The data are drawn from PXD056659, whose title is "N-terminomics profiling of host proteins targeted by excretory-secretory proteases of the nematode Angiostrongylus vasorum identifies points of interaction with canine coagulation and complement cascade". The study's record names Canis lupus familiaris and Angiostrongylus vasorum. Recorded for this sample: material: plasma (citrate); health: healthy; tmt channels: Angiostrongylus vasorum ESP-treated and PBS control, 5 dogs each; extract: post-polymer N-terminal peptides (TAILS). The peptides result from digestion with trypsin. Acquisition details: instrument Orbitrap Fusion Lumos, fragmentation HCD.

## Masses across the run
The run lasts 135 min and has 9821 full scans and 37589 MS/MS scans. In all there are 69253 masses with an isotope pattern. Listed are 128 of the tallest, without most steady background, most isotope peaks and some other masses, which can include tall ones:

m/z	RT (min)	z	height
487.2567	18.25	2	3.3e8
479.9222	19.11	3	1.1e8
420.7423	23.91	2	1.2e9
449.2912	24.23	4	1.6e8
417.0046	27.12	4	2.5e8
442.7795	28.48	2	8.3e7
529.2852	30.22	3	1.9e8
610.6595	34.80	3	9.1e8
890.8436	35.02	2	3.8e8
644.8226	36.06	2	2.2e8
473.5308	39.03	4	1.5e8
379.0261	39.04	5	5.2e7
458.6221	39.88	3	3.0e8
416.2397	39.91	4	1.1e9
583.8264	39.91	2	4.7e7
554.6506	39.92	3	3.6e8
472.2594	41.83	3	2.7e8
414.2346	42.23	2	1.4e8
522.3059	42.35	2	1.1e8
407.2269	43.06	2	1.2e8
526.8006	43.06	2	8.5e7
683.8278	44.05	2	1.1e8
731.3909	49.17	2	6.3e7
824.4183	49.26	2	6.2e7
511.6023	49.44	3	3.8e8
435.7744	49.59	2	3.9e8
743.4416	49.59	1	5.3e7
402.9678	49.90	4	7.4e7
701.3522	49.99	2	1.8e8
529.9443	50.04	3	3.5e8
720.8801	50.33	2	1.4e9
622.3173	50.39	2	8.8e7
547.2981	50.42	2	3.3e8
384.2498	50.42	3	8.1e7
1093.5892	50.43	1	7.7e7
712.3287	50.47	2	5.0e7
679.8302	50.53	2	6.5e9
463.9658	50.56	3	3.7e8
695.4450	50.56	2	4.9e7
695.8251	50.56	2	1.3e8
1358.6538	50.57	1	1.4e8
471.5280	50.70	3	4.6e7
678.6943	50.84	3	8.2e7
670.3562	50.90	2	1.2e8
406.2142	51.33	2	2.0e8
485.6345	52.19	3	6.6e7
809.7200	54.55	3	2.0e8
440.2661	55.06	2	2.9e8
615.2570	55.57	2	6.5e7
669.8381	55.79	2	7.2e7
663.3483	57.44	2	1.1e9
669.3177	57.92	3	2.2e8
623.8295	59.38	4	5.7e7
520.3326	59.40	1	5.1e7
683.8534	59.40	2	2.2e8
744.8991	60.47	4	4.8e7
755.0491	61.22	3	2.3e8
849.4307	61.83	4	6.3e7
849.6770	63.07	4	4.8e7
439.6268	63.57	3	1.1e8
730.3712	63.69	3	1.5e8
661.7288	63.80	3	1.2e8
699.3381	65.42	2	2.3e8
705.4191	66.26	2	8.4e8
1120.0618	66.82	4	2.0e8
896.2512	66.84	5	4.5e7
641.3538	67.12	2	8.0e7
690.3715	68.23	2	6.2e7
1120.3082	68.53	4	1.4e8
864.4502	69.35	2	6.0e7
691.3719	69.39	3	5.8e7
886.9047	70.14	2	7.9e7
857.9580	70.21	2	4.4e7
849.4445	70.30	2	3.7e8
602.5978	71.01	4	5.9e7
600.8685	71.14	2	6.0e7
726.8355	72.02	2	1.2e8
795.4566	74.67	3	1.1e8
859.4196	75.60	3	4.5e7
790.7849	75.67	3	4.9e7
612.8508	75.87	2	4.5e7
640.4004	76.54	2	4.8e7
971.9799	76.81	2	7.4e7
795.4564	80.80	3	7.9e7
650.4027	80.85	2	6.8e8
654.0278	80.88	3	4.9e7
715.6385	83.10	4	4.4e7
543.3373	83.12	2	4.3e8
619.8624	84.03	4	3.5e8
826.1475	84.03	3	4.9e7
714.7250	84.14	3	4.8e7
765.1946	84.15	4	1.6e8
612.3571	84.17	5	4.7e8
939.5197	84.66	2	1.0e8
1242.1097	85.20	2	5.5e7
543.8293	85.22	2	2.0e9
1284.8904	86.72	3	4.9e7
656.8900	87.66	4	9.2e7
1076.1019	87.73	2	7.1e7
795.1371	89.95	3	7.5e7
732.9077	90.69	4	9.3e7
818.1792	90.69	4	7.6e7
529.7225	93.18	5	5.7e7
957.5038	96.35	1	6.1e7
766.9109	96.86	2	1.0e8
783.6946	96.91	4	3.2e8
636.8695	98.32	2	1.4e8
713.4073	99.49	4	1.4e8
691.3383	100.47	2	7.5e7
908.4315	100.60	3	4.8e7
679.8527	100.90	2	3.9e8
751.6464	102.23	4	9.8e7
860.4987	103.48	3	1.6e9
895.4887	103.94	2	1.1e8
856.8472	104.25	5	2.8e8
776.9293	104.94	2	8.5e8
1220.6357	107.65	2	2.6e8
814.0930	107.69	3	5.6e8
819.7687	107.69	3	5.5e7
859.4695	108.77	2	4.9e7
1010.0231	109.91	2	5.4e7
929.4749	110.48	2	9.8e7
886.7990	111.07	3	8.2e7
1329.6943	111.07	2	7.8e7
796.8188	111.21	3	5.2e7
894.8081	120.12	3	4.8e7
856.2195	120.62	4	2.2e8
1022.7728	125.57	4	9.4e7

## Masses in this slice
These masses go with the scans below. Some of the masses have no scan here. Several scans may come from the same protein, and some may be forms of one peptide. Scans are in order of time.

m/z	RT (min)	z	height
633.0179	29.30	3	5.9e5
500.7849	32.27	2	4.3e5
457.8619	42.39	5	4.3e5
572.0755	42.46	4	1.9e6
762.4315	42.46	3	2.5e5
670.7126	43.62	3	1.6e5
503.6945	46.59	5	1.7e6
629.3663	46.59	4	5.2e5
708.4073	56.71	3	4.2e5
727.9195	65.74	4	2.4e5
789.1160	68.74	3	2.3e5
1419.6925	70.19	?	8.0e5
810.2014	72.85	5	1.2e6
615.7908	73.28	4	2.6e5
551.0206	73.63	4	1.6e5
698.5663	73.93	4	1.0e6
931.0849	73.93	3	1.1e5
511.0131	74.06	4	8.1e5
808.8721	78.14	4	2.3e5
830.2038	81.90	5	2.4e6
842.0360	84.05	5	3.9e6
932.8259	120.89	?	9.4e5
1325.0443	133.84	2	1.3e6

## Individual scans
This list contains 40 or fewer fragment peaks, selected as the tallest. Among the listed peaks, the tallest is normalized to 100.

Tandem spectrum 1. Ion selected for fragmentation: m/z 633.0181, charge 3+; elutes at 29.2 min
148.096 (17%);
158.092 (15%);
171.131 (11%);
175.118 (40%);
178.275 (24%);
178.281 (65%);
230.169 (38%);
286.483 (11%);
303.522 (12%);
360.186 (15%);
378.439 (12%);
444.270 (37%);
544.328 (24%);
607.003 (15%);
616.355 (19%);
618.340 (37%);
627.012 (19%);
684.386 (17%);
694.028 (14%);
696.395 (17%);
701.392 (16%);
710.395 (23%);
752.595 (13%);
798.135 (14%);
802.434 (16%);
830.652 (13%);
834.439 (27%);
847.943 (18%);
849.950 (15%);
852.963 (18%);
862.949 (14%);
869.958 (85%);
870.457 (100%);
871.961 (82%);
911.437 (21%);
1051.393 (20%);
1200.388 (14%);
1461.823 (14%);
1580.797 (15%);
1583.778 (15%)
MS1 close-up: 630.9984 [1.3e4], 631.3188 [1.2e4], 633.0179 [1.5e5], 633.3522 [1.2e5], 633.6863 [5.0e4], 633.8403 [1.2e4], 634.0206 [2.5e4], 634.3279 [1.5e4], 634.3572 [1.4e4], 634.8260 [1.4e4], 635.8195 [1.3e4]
Peptide call: (tmt)-GNEK(tmt)VTSGSTTTTR
How sure: 0.99
Next best: none
Source protein: Fibrinogen alpha chain (FGA, A0A8I3NBI4, Canis lupus)
Matched peaks:
175.118 → y1
911.437 → y9
684.386 → y11++
444.270 → b4++
544.328 → b6++
616.355 → b8++
710.395 → b10++
158.092 → y1-NH3
360.186 → y3-NH3
701.392 → b10-H2O++
802.434 → b12-H2O++
852.963 → b13-H2O++
627.012 → p-H2O+++
230.169 → tag ion

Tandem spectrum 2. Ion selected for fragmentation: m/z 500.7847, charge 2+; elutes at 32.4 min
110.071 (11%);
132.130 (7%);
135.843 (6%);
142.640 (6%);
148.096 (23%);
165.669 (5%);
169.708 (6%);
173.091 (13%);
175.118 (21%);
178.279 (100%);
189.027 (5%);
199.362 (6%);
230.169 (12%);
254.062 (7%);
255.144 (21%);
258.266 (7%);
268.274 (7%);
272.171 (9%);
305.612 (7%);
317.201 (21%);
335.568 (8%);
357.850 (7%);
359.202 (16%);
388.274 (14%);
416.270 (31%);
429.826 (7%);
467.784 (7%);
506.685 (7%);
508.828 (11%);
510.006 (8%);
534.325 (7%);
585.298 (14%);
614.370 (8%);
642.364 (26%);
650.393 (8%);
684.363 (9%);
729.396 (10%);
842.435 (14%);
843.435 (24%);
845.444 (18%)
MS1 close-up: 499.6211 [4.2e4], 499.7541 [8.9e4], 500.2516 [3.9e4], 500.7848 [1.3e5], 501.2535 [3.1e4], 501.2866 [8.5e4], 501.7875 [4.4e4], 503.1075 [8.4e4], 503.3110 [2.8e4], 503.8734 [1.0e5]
Peptide call: (tmt)-SVPESPR
How sure: 0.95
Next best: none
Source protein: Fibrinogen alpha chain (FGA, A0A8I3NBI4, Canis lupus)
Matched peaks:
175.118 → y1
272.171 → y2
359.202 → y3
585.298 → y5
684.363 → y6
317.201 → b1
416.270 → b2
642.364 → b4
729.396 → b5
255.144 → y2-NH3
388.274 → a2
614.370 → a4
230.169 → tag ion

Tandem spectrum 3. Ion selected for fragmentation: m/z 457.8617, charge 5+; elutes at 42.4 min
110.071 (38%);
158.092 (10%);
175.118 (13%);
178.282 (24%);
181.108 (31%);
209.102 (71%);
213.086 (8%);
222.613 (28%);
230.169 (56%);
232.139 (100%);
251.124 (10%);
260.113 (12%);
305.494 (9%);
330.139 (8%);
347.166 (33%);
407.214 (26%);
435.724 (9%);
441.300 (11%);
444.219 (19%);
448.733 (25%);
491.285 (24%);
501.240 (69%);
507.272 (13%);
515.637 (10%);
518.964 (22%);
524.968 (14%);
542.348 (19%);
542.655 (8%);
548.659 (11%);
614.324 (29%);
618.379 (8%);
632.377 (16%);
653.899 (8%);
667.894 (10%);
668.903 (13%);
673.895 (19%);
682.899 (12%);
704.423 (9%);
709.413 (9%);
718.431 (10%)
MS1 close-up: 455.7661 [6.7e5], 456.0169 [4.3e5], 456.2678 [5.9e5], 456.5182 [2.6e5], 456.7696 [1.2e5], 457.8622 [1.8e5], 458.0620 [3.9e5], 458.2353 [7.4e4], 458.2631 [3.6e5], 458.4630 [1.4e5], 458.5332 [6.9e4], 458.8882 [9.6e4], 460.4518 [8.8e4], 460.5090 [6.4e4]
Peptide call: HAC(cam)SK(tmt)TVTK(tmt)TVIGPDGR
How sure: 0.99
Next best: none
Source protein: Fibrinogen alpha chain (FGA, A0A8I3NBI4, Canis lupus)
Matched peaks:
175.118 → y1
232.139 → y2
347.166 → y3
444.219 → y4
222.613 → y4++
501.240 → y5
251.124 → y5++
614.324 → y6
209.102 → b2
407.214 → b5++
305.494 → b6+++
507.272 → b7++
491.285 → b9+++
524.968 → b10+++
158.092 → y1-NH3
330.139 → y3-NH3
448.733 → b6-H2O++
181.108 → a2
213.086 → int. PD
110.071 → imm. H
230.169 → tag ion

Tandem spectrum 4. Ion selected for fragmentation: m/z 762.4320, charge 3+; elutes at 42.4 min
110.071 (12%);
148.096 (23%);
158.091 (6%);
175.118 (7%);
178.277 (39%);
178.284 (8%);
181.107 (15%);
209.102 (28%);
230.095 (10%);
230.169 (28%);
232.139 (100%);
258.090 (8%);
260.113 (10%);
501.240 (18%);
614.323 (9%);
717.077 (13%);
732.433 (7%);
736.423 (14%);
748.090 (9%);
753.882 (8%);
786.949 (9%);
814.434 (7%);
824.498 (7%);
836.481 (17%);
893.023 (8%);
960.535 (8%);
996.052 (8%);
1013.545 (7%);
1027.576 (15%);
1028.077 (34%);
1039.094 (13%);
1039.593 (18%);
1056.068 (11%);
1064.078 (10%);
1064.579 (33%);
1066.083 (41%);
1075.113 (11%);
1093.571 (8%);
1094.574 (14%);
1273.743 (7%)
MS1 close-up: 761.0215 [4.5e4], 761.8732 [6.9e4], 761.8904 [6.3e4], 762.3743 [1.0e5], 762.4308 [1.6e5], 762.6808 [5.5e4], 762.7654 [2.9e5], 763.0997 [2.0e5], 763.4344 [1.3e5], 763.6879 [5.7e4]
Same neutral mass as scan 3, at another charge and at about the same time. Recurring here: scan 3's b2, y1, y2, y5 and y6.
Peptide call: HAC(cam)SK(tmt)TVTK(tmt)TVIGPDGR
How sure: 0.99
Next best: none
Source protein: Fibrinogen alpha chain (FGA, A0A8I3NBI4, Canis lupus)
Matched peaks:
175.118 → y1
232.139 → y2
501.240 → y5
614.323 → y6
814.434 → y8
1039.094 → y15++
209.102 → b2
1013.545 → b7
736.423 → b9++
786.949 → b10++
836.481 → b11++
893.023 → b12++
1027.576 → b15++
158.091 → y1-NH3
181.107 → a2
110.071 → imm. H
230.169 → tag ion
1028.077 → b15++ 13C
1039.593 → y15++ 13C

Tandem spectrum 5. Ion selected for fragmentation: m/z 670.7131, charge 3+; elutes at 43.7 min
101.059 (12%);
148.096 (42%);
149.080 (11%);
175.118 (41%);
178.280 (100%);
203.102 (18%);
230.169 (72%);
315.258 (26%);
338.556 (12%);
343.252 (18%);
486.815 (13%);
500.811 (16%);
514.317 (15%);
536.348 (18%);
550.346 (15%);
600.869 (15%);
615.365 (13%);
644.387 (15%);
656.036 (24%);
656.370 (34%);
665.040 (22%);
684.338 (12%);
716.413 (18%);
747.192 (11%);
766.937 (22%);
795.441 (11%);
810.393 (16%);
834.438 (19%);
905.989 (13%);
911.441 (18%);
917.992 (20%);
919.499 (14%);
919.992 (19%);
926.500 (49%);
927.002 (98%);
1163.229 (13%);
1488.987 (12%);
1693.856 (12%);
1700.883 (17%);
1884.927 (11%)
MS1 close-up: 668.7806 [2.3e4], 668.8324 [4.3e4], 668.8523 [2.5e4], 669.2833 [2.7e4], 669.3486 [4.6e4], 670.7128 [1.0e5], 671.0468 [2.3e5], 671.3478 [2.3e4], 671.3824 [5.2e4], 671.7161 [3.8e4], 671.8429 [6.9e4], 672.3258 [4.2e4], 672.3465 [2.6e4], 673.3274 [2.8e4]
Against scan 1, the neutral mass is about 113.09 Da heavier. Shared peaks include scan 1's y1 and y9. Shifted by that mass, divided by the ion's charge: scan 1's b4++ to 500.811 (b5++ here), b6++ to 600.869 (b7++ here), b10++ to 766.937 (b11++ here).
Peptide call: (tmt)-IGNEK(tmt)VTSGSTTTTR
How sure: 0.99
Next best: none
Source protein: Fibrinogen alpha chain (FGA, A0A8I3NBI4, Canis lupus)
Matched peaks:
175.118 → y1
810.393 → y8
911.441 → y9
834.438 → y14++
343.252 → b1
514.317 → b3
500.811 → b5++
550.346 → b6++
600.869 → b7++
644.387 → b8++
716.413 → b10++
766.937 → b11++
315.258 → a1
665.040 → p-NH3+++
230.169 → tag ion

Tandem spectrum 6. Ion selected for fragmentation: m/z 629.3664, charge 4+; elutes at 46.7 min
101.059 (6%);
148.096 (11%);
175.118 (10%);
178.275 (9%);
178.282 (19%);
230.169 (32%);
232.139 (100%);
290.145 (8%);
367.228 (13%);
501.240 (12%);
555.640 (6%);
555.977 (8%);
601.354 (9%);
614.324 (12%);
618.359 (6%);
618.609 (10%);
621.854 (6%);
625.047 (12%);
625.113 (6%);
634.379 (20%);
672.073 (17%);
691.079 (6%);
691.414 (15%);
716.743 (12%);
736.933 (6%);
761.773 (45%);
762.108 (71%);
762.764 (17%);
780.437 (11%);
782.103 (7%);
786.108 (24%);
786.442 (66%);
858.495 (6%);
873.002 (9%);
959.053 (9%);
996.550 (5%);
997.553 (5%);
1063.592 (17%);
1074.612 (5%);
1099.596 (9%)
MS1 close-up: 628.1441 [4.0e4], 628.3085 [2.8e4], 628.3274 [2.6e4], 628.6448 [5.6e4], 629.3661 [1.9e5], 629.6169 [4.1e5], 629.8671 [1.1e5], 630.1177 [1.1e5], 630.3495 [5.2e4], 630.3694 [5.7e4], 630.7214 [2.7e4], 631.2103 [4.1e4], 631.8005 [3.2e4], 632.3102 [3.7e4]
Relative to scan 4, the neutral mass is about 229.16 Da heavier. Shared peaks include scan 4's y1, y2, y5 and y6.
Peptide call: (tmt)-HAC(cam)SK(tmt)TVTK(tmt)TVIGPDGR
How sure: 0.99
Next best: none
Source protein: Fibrinogen alpha chain (FGA, A0A8I3NBI4, Canis lupus)
Matched peaks:
175.118 → y1
232.139 → y2
501.240 → y5
614.324 → y6
736.933 → y12++
1074.612 → y16++
716.743 → y16+++
367.228 → b1
621.854 → b7++
601.354 → b10+++
634.379 → b11+++
672.073 → b12+++
691.079 → b13+++
761.773 → b15+++
625.113 → p-NH3++++
230.169 → tag ion
762.108 → b15+++ 13C

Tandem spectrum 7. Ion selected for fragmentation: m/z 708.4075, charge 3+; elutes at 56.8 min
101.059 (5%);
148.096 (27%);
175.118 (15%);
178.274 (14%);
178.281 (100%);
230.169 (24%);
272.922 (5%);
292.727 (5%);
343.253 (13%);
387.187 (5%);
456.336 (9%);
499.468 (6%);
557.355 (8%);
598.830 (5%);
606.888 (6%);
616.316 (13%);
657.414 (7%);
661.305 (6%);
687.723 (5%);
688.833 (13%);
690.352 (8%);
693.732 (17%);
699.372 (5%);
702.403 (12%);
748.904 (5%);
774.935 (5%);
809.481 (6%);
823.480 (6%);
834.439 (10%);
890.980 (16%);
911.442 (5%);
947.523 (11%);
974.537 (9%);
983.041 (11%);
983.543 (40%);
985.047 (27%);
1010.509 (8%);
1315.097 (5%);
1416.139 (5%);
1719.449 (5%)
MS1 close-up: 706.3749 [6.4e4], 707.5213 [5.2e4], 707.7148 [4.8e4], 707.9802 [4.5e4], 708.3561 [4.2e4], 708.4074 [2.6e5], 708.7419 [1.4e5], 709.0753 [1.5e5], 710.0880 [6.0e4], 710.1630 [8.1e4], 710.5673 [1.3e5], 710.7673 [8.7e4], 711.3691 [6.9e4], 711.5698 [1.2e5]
Against scan 5, this peptide measures about 113.08 Da heavier. Recurring here: scan 5's b1, y1, y9 and y14++. Moved by the same mass, divided by the ion's charge: that scan's b5++ to 557.355 (b6++ here), b6++ to 606.888 (b7++ here), b7++ to 657.414 (b8++ here), b11++ to 823.480 (b12++ here).
Peptide call: (tmt)-LIGNEK(tmt)VTSGSTTTTR
How sure: 0.99
Next best: none
Source protein: Fibrinogen alpha chain (FGA, A0A8I3NBI4, Canis lupus)
Matched peaks:
175.118 → y1
911.442 → y9
1010.509 → y10
748.904 → y12++
834.439 → y14++
890.980 → y15++
343.253 → b1
456.336 → b2
557.355 → b6++
606.888 → b7++
657.414 → b8++
823.480 → b12++
702.403 → p-H2O+++
230.169 → tag ion

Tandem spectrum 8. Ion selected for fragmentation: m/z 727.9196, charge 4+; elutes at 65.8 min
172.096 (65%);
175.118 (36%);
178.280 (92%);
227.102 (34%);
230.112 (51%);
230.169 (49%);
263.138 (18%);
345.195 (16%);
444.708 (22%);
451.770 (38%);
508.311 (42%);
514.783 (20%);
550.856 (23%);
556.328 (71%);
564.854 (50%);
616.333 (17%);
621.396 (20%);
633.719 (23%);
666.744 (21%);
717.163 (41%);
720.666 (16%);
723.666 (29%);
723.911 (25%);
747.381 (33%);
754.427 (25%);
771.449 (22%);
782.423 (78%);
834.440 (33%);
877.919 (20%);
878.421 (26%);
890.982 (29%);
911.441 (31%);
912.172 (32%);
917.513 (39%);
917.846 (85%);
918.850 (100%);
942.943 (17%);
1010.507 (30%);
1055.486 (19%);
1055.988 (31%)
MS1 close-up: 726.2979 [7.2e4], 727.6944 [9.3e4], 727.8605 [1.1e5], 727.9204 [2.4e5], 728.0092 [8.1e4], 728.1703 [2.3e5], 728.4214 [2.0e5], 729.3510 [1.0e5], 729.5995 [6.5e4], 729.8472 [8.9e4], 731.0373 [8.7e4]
Compared with scan 7, this peptide measures about 785.45 Da heavier. Recurring here: scan 7's y1, y9, y10, y14++ and y15++.
Peptide call: (tmt)-GEK(tmt)ELLIGNEK(tmt)VTSGSTTTTR
How sure: 0.90
Next best: none
Source protein: Fibrinogen alpha chain (FGA, A0A8I3NBI4, Canis lupus)
Matched peaks:
175.118 → y1
911.441 → y9
1010.507 → y10
834.440 → y14++
890.982 → y15++
451.770 → b4++
508.311 → b5++
564.854 → b6++
621.396 → b7++
771.449 → b10++
633.719 → b11+++
666.744 → b12+++
723.666 → p-NH3++++
230.169 → tag ion
723.911 → p-NH3++++ 13C

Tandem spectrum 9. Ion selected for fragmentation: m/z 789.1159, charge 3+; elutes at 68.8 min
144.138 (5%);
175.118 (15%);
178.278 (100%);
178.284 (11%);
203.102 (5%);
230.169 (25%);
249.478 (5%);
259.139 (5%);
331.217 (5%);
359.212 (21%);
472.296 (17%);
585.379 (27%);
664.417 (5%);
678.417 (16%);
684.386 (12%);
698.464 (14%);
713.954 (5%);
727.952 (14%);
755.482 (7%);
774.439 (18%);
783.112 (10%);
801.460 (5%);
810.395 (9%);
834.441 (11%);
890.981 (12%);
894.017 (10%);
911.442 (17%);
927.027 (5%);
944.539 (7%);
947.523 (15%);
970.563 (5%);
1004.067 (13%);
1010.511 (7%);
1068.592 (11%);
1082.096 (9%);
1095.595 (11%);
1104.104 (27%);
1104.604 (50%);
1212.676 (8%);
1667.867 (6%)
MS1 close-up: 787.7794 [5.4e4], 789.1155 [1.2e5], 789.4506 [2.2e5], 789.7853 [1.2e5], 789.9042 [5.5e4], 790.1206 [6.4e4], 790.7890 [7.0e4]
Relative to scan 7, this peptide measures about 242.13 Da heavier. Shared peaks include that scan's y1, y9, y10, y14++ and y15++. Shifted by that mass, divided by the ion's charge: that scan's b1 to 585.379 (b3 here), b2 to 698.464 (b4 here), b6++ to 678.417 (b8++ here), b7++ to 727.952 (b9++ here), b12++ to 944.539 (b14++ here).
Peptide call: (tmt)-ELLIGNEK(tmt)VTSGSTTTTR
How sure: 0.99
Next best: none
Source protein: Fibrinogen alpha chain (FGA, A0A8I3NBI4, Canis lupus)
Matched peaks:
175.118 → y1
810.395 → y8
911.442 → y9
1010.511 → y10
684.386 → y11++
1667.867 → y14
834.441 → y14++
890.981 → y15++
947.523 → y16++
1004.067 → y17++
359.212 → b1
472.296 → b2
585.379 → b3
698.464 → b4
755.482 → b5
678.417 → b8++
727.952 → b9++
894.017 → b13++
944.539 → b14++
259.139 → y2-NH3
331.217 → a1
783.112 → p-H2O+++
203.102 → int. TT
230.169 → tag ion

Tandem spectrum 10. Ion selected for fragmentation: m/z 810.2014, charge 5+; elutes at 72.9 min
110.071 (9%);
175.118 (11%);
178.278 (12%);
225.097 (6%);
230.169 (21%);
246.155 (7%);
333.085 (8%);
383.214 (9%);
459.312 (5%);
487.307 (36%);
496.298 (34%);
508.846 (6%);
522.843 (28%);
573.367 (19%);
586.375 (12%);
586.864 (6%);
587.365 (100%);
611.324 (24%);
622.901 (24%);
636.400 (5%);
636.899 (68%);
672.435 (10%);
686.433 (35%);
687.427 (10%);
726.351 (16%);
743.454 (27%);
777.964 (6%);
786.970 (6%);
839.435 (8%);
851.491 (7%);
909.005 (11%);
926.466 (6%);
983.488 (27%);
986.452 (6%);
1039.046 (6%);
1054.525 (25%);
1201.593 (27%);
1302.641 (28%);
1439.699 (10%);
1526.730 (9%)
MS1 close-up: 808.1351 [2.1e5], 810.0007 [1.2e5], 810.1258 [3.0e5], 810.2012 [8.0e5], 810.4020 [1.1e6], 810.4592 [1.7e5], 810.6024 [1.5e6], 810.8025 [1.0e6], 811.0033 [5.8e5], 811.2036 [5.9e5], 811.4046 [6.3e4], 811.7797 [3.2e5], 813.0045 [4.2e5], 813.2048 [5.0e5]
Peptide call: K(tmt)EVTK(tmt)EVVNSEDGSDC(cam)GDLSHTFAGSLDDLHAR
How sure: 0.65
Next best: (tmt)-KEVTK(tmt)EVVNSEDGSDC(cam)GDLSHTFAGSLDDLHAR (0.35)
Too few site-determining ions to place the modification firmly.
Source protein: Fibrinogen alpha chain (FGA, A0A8I3NBI4, Canis lupus)
Matched peaks (first sequence):
175.118 → y1
246.155 → y2
383.214 → y3
496.298 → y4
611.324 → y5
726.351 → y6
839.435 → y7
926.466 → y8
983.488 → y9
1054.525 → y10
1201.593 → y11
1302.641 → y12
1439.699 → y13
1526.730 → y14
986.452 → y18++
487.307 → b2
586.375 → b3
687.427 → b4
522.843 → b5++
587.365 → b6++
636.899 → b7++
686.433 → b8++
743.454 → b9++
786.970 → b10++
851.491 → b11++
909.005 → b12++
777.964 → b10-H2O++
459.312 → a2
225.097 → int. SH
333.085 → int. DC(cam)G
110.071 → imm. H
230.169 → tag ion

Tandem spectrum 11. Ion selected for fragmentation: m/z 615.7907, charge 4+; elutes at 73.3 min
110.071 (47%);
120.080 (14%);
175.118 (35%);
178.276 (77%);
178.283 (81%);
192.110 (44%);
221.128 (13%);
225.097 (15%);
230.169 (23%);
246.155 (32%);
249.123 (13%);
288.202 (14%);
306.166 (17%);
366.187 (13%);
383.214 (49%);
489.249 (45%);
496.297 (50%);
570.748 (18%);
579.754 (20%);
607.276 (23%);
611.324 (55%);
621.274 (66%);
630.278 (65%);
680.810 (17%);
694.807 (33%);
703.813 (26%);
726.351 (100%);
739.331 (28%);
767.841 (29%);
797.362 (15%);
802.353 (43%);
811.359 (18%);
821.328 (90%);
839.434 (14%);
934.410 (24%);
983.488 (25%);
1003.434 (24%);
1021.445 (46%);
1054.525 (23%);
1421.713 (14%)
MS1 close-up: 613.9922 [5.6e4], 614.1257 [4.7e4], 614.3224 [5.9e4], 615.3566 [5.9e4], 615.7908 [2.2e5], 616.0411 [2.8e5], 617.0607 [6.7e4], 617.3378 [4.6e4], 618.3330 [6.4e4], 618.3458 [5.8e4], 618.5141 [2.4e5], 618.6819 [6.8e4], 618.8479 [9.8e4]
Peptide call: (tmt)-GSDC(cam)GDLSHTFAGSLDDLHAR
How sure: 0.99
Next best: none
Source protein: Fibrinogen alpha chain (FGA, A0A8I3NBI4, Canis lupus)
Matched peaks:
175.118 → y1
246.155 → y2
383.214 → y3
192.110 → y3++
496.297 → y4
611.324 → y5
306.166 → y5++
726.351 → y6
839.434 → y7
983.488 → y9
1054.525 → y10
489.249 → b3
821.328 → b6
934.410 → b7
1021.445 → b8
579.754 → b9++
630.278 → b10++
703.813 → b11++
739.331 → b12++
767.841 → b13++
811.359 → b14++
366.187 → y3-NH3
1003.434 → b8-H2O
570.748 → b9-H2O++
621.274 → b10-H2O++
694.807 → b11-H2O++
802.353 → b14-H2O++
221.128 → int. TF-CO
225.097 → int. SH
249.123 → int. TF
110.071 → imm. H
120.080 → imm. F
230.169 → tag ion

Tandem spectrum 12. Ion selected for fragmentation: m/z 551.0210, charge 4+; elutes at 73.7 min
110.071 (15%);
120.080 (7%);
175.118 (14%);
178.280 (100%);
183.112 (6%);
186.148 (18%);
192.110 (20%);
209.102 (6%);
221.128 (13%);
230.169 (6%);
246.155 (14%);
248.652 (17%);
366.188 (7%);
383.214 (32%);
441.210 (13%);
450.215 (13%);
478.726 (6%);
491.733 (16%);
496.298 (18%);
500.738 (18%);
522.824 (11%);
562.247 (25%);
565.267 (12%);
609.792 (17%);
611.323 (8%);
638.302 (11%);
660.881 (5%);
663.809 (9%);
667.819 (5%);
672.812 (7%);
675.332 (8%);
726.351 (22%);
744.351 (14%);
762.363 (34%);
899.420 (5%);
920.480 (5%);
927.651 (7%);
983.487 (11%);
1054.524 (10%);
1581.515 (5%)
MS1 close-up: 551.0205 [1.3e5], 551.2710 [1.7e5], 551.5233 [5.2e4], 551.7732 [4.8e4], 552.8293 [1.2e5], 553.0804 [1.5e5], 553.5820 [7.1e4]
Compared with scan 11, this peptide measures about 259.08 Da lighter. Recurring here: scan 11's y2, y3, y3++, y4, y5, y6, y9 and y10. Shifted by that mass, divided by the ion's charge: that scan's b6 to 562.247 (b3 here), b7 to 675.332 (b4 here), b8 to 762.363 (b5 here), b9++ to 450.215 (b6++ here), b10++ to 500.738 (b7++ here).
Peptide call: (tmt)-C(cam)GDLSHTFAGSLDDLHAR
How sure: 0.99
Next best: none
Source protein: Fibrinogen alpha chain (FGA, A0A8I3NBI4, Canis lupus)
Matched peaks:
175.118 → y1
246.155 → y2
383.214 → y3
192.110 → y3++
496.298 → y4
248.652 → y4++
611.323 → y5
726.351 → y6
983.487 → y9
1054.524 → y10
562.247 → b3
675.332 → b4
762.363 → b5
899.420 → b6
450.215 → b6++
500.738 → b7++
609.792 → b9++
638.302 → b10++
366.188 → y3-NH3
744.351 → b5-H2O
441.210 → b6-H2O++
491.733 → b7-H2O++
565.267 → b8-H2O++
672.812 → b11-H2O++
209.102 → int. HA
110.071 → imm. H
120.080 → imm. F
230.169 → tag ion

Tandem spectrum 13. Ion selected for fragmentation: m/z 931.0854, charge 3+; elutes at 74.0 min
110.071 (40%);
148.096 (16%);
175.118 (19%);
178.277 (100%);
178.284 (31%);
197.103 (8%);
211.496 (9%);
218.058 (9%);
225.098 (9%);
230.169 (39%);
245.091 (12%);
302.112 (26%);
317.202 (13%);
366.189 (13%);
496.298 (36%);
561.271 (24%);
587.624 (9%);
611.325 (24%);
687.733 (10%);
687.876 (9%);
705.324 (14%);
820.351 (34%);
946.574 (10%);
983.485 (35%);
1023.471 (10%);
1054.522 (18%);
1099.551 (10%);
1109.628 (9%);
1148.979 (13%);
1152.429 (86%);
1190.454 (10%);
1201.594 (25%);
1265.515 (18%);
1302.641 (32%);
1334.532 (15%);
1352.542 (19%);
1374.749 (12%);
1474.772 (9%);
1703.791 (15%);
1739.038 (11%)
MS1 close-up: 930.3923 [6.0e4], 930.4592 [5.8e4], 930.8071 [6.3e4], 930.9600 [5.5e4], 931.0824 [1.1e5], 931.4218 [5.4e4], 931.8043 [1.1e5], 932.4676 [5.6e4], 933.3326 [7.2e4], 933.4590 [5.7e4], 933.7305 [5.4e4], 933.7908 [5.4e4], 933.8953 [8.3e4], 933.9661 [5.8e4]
Relative to scan 11, this peptide measures about 331.10 Da heavier. Shared peaks include that scan's y1, y4, y5, y9 and y10. Shifted by that mass: scan 11's b3 to 820.351 (b6 here), b6 to 1152.429 (b9 here), b7 to 1265.515 (b10 here), b8 to 1352.542 (b11 here).
Peptide call: (tmt)-SEDGSDC(cam)GDLSHTFAGSLDDLHAR
How sure: 0.99
Next best: none
Source protein: Fibrinogen alpha chain (FGA, A0A8I3NBI4, Canis lupus)
Matched peaks:
175.118 → y1
496.298 → y4
611.325 → y5
983.485 → y9
1054.522 → y10
1201.594 → y11
1302.641 → y12
317.202 → b1
561.271 → b3
705.324 → b5
820.351 → b6
1152.429 → b9
1265.515 → b10
1352.542 → b11
366.189 → y3-NH3
1334.532 → b11-H2O
197.103 → int. SH-CO
218.058 → int. C(cam)G
225.098 → int. SH
110.071 → imm. H
230.169 → tag ion

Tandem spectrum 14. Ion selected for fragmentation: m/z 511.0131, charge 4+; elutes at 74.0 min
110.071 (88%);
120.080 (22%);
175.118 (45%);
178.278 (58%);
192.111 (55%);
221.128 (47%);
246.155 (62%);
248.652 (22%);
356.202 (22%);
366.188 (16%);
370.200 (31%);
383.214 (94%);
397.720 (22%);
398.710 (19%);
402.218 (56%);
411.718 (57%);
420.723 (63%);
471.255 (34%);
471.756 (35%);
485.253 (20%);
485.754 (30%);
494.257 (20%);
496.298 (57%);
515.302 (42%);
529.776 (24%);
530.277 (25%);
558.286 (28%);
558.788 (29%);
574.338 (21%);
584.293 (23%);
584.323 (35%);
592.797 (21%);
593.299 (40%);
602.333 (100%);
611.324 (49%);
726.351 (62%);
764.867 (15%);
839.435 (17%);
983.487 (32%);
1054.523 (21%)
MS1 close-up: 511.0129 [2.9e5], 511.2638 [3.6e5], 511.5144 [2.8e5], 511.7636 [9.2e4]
Against scan 12, this peptide measures about 160.03 Da lighter. The peaks in common include that scan's y3, y3++, y4, y4++, y5, y6, y9 and y10. Shifted by that mass, divided by the ion's charge: scan 12's b3 to 402.218 (b2 here), b4 to 515.302 (b3 here), b5 to 602.333 (b4 here), b6++ to 370.200 (b5++ here), b7++ to 420.723 (b6++ here).
Peptide call: (tmt)-GDLSHTFAGSLDDLHAR
How sure: 0.99
Next best: none
Source protein: Fibrinogen alpha chain (FGA, A0A8I3NBI4, Canis lupus)
Matched peaks:
175.118 → y1
246.155 → y2
383.214 → y3
192.111 → y3++
496.298 → y4
248.652 → y4++
611.324 → y5
726.351 → y6
839.435 → y7
983.487 → y9
1054.523 → y10
402.218 → b2
515.302 → b3
602.333 → b4
370.200 → b5++
420.723 → b6++
494.257 → b7++
529.776 → b8++
558.286 → b9++
366.188 → y3-NH3
584.323 → b4-H2O
411.718 → b6-H2O++
485.253 → b7-H2O++
592.797 → b10-H2O++
574.338 → a4
110.071 → imm. H
120.080 → imm. F
530.277 → b8++ 13C
558.788 → b9++ 13C

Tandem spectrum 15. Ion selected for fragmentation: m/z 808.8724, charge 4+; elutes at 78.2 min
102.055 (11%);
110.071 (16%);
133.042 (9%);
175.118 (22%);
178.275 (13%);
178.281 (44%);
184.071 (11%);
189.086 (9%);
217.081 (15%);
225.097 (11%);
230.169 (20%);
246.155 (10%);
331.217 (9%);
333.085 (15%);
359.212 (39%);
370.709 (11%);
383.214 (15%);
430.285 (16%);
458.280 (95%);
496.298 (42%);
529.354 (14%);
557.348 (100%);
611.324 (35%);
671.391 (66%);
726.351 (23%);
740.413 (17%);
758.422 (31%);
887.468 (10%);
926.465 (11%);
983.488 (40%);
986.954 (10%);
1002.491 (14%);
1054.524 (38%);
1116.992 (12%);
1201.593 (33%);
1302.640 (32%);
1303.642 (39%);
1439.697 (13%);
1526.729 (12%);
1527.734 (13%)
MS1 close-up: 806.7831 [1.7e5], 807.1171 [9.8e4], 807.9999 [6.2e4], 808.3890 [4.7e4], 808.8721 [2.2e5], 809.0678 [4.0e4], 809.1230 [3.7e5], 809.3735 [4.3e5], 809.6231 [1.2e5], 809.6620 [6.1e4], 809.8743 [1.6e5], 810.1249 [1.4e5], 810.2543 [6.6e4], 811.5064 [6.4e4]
Against scan 13, this peptide measures about 441.23 Da heavier. Recurring here: scan 13's y1, y4, y5, y9, y10, y11 and y12. Moved by the same mass: scan 13's b1 to 758.422 (b5 here), b3 to 1002.491 (b7 here).
Peptide call: (tmt)-EVVNSEDGSDC(cam)GDLSHTFAGSLDDLHAR
How sure: 0.99
Next best: none
Source protein: Fibrinogen alpha chain (FGA, A0A8I3NBI4, Canis lupus)
Matched peaks:
175.118 → y1
246.155 → y2
383.214 → y3
496.298 → y4
611.324 → y5
726.351 → y6
926.465 → y8
983.488 → y9
1054.524 → y10
1201.593 → y11
1302.640 → y12
1439.697 → y13
1526.729 → y14
359.212 → b1
458.280 → b2
557.348 → b3
671.391 → b4
758.422 → b5
887.468 → b6
1002.491 → b7
740.413 → b5-H2O
331.217 → a1
430.285 → a2
529.354 → a3
189.086 → int. SE-CO
217.081 → int. SE
225.097 → int. SH
333.085 → int. DC(cam)G
102.055 → imm. E
110.071 → imm. H
133.042 → imm. C(cam)
230.169 → tag ion
1303.642 → y12 13C
1527.734 → y14 13C

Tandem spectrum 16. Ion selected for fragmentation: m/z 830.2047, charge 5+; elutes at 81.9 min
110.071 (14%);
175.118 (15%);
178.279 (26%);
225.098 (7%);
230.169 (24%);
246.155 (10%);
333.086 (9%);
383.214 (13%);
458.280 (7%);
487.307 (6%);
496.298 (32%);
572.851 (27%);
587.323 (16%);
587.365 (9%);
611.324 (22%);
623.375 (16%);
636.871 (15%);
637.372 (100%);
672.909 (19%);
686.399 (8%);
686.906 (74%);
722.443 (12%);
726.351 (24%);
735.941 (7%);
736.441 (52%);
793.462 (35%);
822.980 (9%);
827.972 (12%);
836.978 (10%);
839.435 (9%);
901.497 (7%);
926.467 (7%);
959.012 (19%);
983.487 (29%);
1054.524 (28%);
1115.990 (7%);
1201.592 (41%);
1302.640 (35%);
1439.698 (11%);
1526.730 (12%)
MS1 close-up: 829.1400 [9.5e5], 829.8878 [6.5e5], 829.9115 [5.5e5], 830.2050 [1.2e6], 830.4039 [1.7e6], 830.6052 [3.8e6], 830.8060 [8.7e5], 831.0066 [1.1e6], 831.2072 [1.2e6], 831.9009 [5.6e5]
Relative to scan 15, this peptide measures about 914.53 Da heavier. The peaks in common include that scan's y6, y8, y9, y10, y11, y12, y13 and y14.
Peptide call: (tmt)-K(succ)EVTK(tmt)EVVNSEDGSDC(cam)GDLSHTFAGSLDDLHAR
How sure: 0.55
Next best: another sequence or form (0.45)
Source protein: Fibrinogen alpha chain (FGA, A0A8I3NBI4, Canis lupus), if the peptide is right
Matched peaks:
175.118 → y1
246.155 → y2
383.214 → y3
496.298 → y4
611.324 → y5
726.351 → y6
839.435 → y7
926.467 → y8
983.487 → y9
1054.524 → y10
1201.592 → y11
1302.640 → y12
1439.698 → y13
1526.730 → y14
1115.990 → y21++
458.280 → b1
587.323 → b2
572.851 → b5++
637.372 → b6++
686.906 → b7++
736.441 → b8++
793.462 → b9++
836.978 → b10++
901.497 → b11++
959.012 → b12++
827.972 → b10-H2O++
225.098 → int. SH
333.086 → int. DC(cam)G
487.307 → int. K(tmt)E
110.071 → imm. H
230.169 → tag ion

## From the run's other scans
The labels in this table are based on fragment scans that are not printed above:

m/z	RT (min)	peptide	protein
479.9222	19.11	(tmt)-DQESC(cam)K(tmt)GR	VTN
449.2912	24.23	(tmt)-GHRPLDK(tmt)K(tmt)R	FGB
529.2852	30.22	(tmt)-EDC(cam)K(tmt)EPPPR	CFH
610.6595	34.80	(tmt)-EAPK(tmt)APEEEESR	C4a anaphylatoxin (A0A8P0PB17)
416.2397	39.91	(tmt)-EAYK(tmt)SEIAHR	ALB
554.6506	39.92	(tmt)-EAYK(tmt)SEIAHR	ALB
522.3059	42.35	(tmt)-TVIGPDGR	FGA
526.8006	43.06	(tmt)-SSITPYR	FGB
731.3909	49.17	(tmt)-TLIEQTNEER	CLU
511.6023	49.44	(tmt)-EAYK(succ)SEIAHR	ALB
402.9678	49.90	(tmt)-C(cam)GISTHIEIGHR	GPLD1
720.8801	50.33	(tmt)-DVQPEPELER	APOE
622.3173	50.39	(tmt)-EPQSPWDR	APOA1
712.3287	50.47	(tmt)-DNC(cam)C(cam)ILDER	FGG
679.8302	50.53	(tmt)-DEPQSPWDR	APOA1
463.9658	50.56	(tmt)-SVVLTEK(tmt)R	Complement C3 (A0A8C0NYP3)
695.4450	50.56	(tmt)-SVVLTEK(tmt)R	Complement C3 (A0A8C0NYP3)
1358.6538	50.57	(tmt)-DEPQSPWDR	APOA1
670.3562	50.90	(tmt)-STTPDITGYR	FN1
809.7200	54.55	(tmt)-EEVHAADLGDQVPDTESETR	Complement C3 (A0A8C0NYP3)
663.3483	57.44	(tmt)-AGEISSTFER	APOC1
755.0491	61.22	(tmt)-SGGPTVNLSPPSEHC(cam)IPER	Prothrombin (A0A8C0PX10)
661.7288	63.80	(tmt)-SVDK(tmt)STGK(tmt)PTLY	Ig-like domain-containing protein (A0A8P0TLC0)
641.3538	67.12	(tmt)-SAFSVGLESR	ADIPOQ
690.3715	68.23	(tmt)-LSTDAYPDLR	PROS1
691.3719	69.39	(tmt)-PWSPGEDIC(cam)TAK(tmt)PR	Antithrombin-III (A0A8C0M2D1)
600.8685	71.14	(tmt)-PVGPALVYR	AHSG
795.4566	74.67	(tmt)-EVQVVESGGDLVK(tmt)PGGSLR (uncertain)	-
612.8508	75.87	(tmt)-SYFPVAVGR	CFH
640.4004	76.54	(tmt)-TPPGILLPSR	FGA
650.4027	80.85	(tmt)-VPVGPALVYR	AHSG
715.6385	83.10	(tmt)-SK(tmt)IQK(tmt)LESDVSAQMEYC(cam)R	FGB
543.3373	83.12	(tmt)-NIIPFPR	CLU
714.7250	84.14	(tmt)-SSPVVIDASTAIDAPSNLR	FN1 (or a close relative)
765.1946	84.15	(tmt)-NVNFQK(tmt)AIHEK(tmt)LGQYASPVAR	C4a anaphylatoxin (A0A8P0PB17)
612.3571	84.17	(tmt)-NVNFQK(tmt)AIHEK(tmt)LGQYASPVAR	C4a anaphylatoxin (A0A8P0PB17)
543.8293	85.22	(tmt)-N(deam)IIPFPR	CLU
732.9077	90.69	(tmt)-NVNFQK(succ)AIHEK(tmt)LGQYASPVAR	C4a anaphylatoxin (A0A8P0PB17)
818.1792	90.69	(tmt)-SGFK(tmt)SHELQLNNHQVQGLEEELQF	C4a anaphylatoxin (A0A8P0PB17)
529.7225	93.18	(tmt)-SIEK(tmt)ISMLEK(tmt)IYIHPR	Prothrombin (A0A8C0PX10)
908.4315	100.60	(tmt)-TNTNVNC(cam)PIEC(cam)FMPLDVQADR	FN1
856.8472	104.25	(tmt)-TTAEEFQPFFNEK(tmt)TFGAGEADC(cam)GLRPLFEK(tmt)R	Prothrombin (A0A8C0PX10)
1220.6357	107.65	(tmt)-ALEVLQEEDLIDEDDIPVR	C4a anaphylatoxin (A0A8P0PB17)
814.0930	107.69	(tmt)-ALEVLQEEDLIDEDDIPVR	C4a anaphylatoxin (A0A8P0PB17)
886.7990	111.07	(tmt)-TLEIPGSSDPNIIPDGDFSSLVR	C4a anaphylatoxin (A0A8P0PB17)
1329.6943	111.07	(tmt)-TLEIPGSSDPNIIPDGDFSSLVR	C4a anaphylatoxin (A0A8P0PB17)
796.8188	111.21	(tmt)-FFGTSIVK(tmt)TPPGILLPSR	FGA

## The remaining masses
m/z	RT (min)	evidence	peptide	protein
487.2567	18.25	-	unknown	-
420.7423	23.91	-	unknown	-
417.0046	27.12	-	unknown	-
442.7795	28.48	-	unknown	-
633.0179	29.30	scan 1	(tmt)-GNEK(tmt)VTSGSTTTTR	FGA
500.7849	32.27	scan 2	(tmt)-SVPESPR	FGA
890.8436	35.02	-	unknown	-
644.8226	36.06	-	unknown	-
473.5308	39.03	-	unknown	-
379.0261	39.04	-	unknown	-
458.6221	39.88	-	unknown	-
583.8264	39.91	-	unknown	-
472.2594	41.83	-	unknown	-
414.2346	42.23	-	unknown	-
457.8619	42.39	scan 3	HAC(cam)SK(tmt)TVTK(tmt)TVIGPDGR	FGA
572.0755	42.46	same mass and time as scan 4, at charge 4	HAC(cam)SK(tmt)TVTK(tmt)TVIGPDGR	FGA
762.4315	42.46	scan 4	HAC(cam)SK(tmt)TVTK(tmt)TVIGPDGR	FGA
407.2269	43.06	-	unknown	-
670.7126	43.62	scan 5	(tmt)-IGNEK(tmt)VTSGSTTTTR	FGA
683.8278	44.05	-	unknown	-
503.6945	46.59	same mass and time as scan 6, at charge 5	(tmt)-HAC(cam)SK(tmt)TVTK(tmt)TVIGPDGR	FGA
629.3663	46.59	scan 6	(tmt)-HAC(cam)SK(tmt)TVTK(tmt)TVIGPDGR	FGA
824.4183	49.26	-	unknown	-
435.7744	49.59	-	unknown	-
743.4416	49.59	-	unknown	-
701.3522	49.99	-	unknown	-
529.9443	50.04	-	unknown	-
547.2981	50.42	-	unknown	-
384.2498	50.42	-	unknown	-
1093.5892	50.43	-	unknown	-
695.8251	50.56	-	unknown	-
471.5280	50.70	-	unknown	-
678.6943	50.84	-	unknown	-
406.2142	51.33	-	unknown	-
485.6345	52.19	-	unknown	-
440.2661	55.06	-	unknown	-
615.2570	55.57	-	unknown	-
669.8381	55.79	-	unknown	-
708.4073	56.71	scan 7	(tmt)-LIGNEK(tmt)VTSGSTTTTR	FGA
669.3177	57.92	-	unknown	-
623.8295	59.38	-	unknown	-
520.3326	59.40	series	probably a PEG-type polymer or detergent, one of a series 44.026 Da apart in neutral mass	-
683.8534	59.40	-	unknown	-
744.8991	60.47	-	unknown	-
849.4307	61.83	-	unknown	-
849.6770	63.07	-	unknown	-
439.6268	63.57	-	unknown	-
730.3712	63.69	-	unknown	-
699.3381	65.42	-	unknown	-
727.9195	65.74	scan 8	(tmt)-GEK(tmt)ELLIGNEK(tmt)VTSGSTTTTR	FGA
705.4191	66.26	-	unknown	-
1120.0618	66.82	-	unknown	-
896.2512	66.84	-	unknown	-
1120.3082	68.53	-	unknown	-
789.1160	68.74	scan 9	(tmt)-ELLIGNEK(tmt)VTSGSTTTTR	FGA
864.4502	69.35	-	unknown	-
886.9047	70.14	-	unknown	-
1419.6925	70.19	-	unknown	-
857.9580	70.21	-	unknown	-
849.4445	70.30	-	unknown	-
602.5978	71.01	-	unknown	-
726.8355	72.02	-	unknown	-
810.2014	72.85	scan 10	K(tmt)EVTK(tmt)EVVNSEDGSDC(cam)GDLSHTFAGSLDDLHAR (site uncertain)	FGA
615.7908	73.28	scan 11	(tmt)-GSDC(cam)GDLSHTFAGSLDDLHAR	FGA
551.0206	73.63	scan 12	(tmt)-C(cam)GDLSHTFAGSLDDLHAR	FGA
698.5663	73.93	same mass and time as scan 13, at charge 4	(tmt)-SEDGSDC(cam)GDLSHTFAGSLDDLHAR	FGA
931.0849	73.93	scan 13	(tmt)-SEDGSDC(cam)GDLSHTFAGSLDDLHAR	FGA
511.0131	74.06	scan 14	(tmt)-GDLSHTFAGSLDDLHAR	FGA
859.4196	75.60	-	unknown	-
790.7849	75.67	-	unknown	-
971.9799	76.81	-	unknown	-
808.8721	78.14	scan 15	(tmt)-EVVNSEDGSDC(cam)GDLSHTFAGSLDDLHAR	FGA
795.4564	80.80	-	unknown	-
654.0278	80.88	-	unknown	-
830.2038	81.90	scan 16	(tmt)-K(succ)EVTK(tmt)EVVNSEDGSDC(cam)GDLSHTFAGSLDDLHAR (uncertain)	FGA, if the peptide is right
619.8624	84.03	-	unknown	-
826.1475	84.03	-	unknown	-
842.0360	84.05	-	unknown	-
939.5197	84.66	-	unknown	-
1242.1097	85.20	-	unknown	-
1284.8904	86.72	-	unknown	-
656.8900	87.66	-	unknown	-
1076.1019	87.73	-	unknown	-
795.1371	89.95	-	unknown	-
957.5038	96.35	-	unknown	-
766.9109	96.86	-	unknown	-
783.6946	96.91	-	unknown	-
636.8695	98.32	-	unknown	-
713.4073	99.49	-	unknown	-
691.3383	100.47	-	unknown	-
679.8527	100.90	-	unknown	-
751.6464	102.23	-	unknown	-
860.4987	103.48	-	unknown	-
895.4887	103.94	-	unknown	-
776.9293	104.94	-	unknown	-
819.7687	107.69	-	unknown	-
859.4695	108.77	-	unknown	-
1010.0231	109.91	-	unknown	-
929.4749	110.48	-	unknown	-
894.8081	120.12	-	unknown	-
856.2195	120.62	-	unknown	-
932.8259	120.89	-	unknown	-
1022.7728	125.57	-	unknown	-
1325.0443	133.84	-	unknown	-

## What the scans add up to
- Scans 1, 2, 3, 4, 5, 6, 7, 8, 9, 10, 11, 12, 13, 14 and 15: 13 peptides of Fibrinogen alpha chain (FGA, A0A8I3NBI4, Canis lupus). These scans cover residues 281-287 and 488-558 of its 907 residues. Scan 16 may belong here too.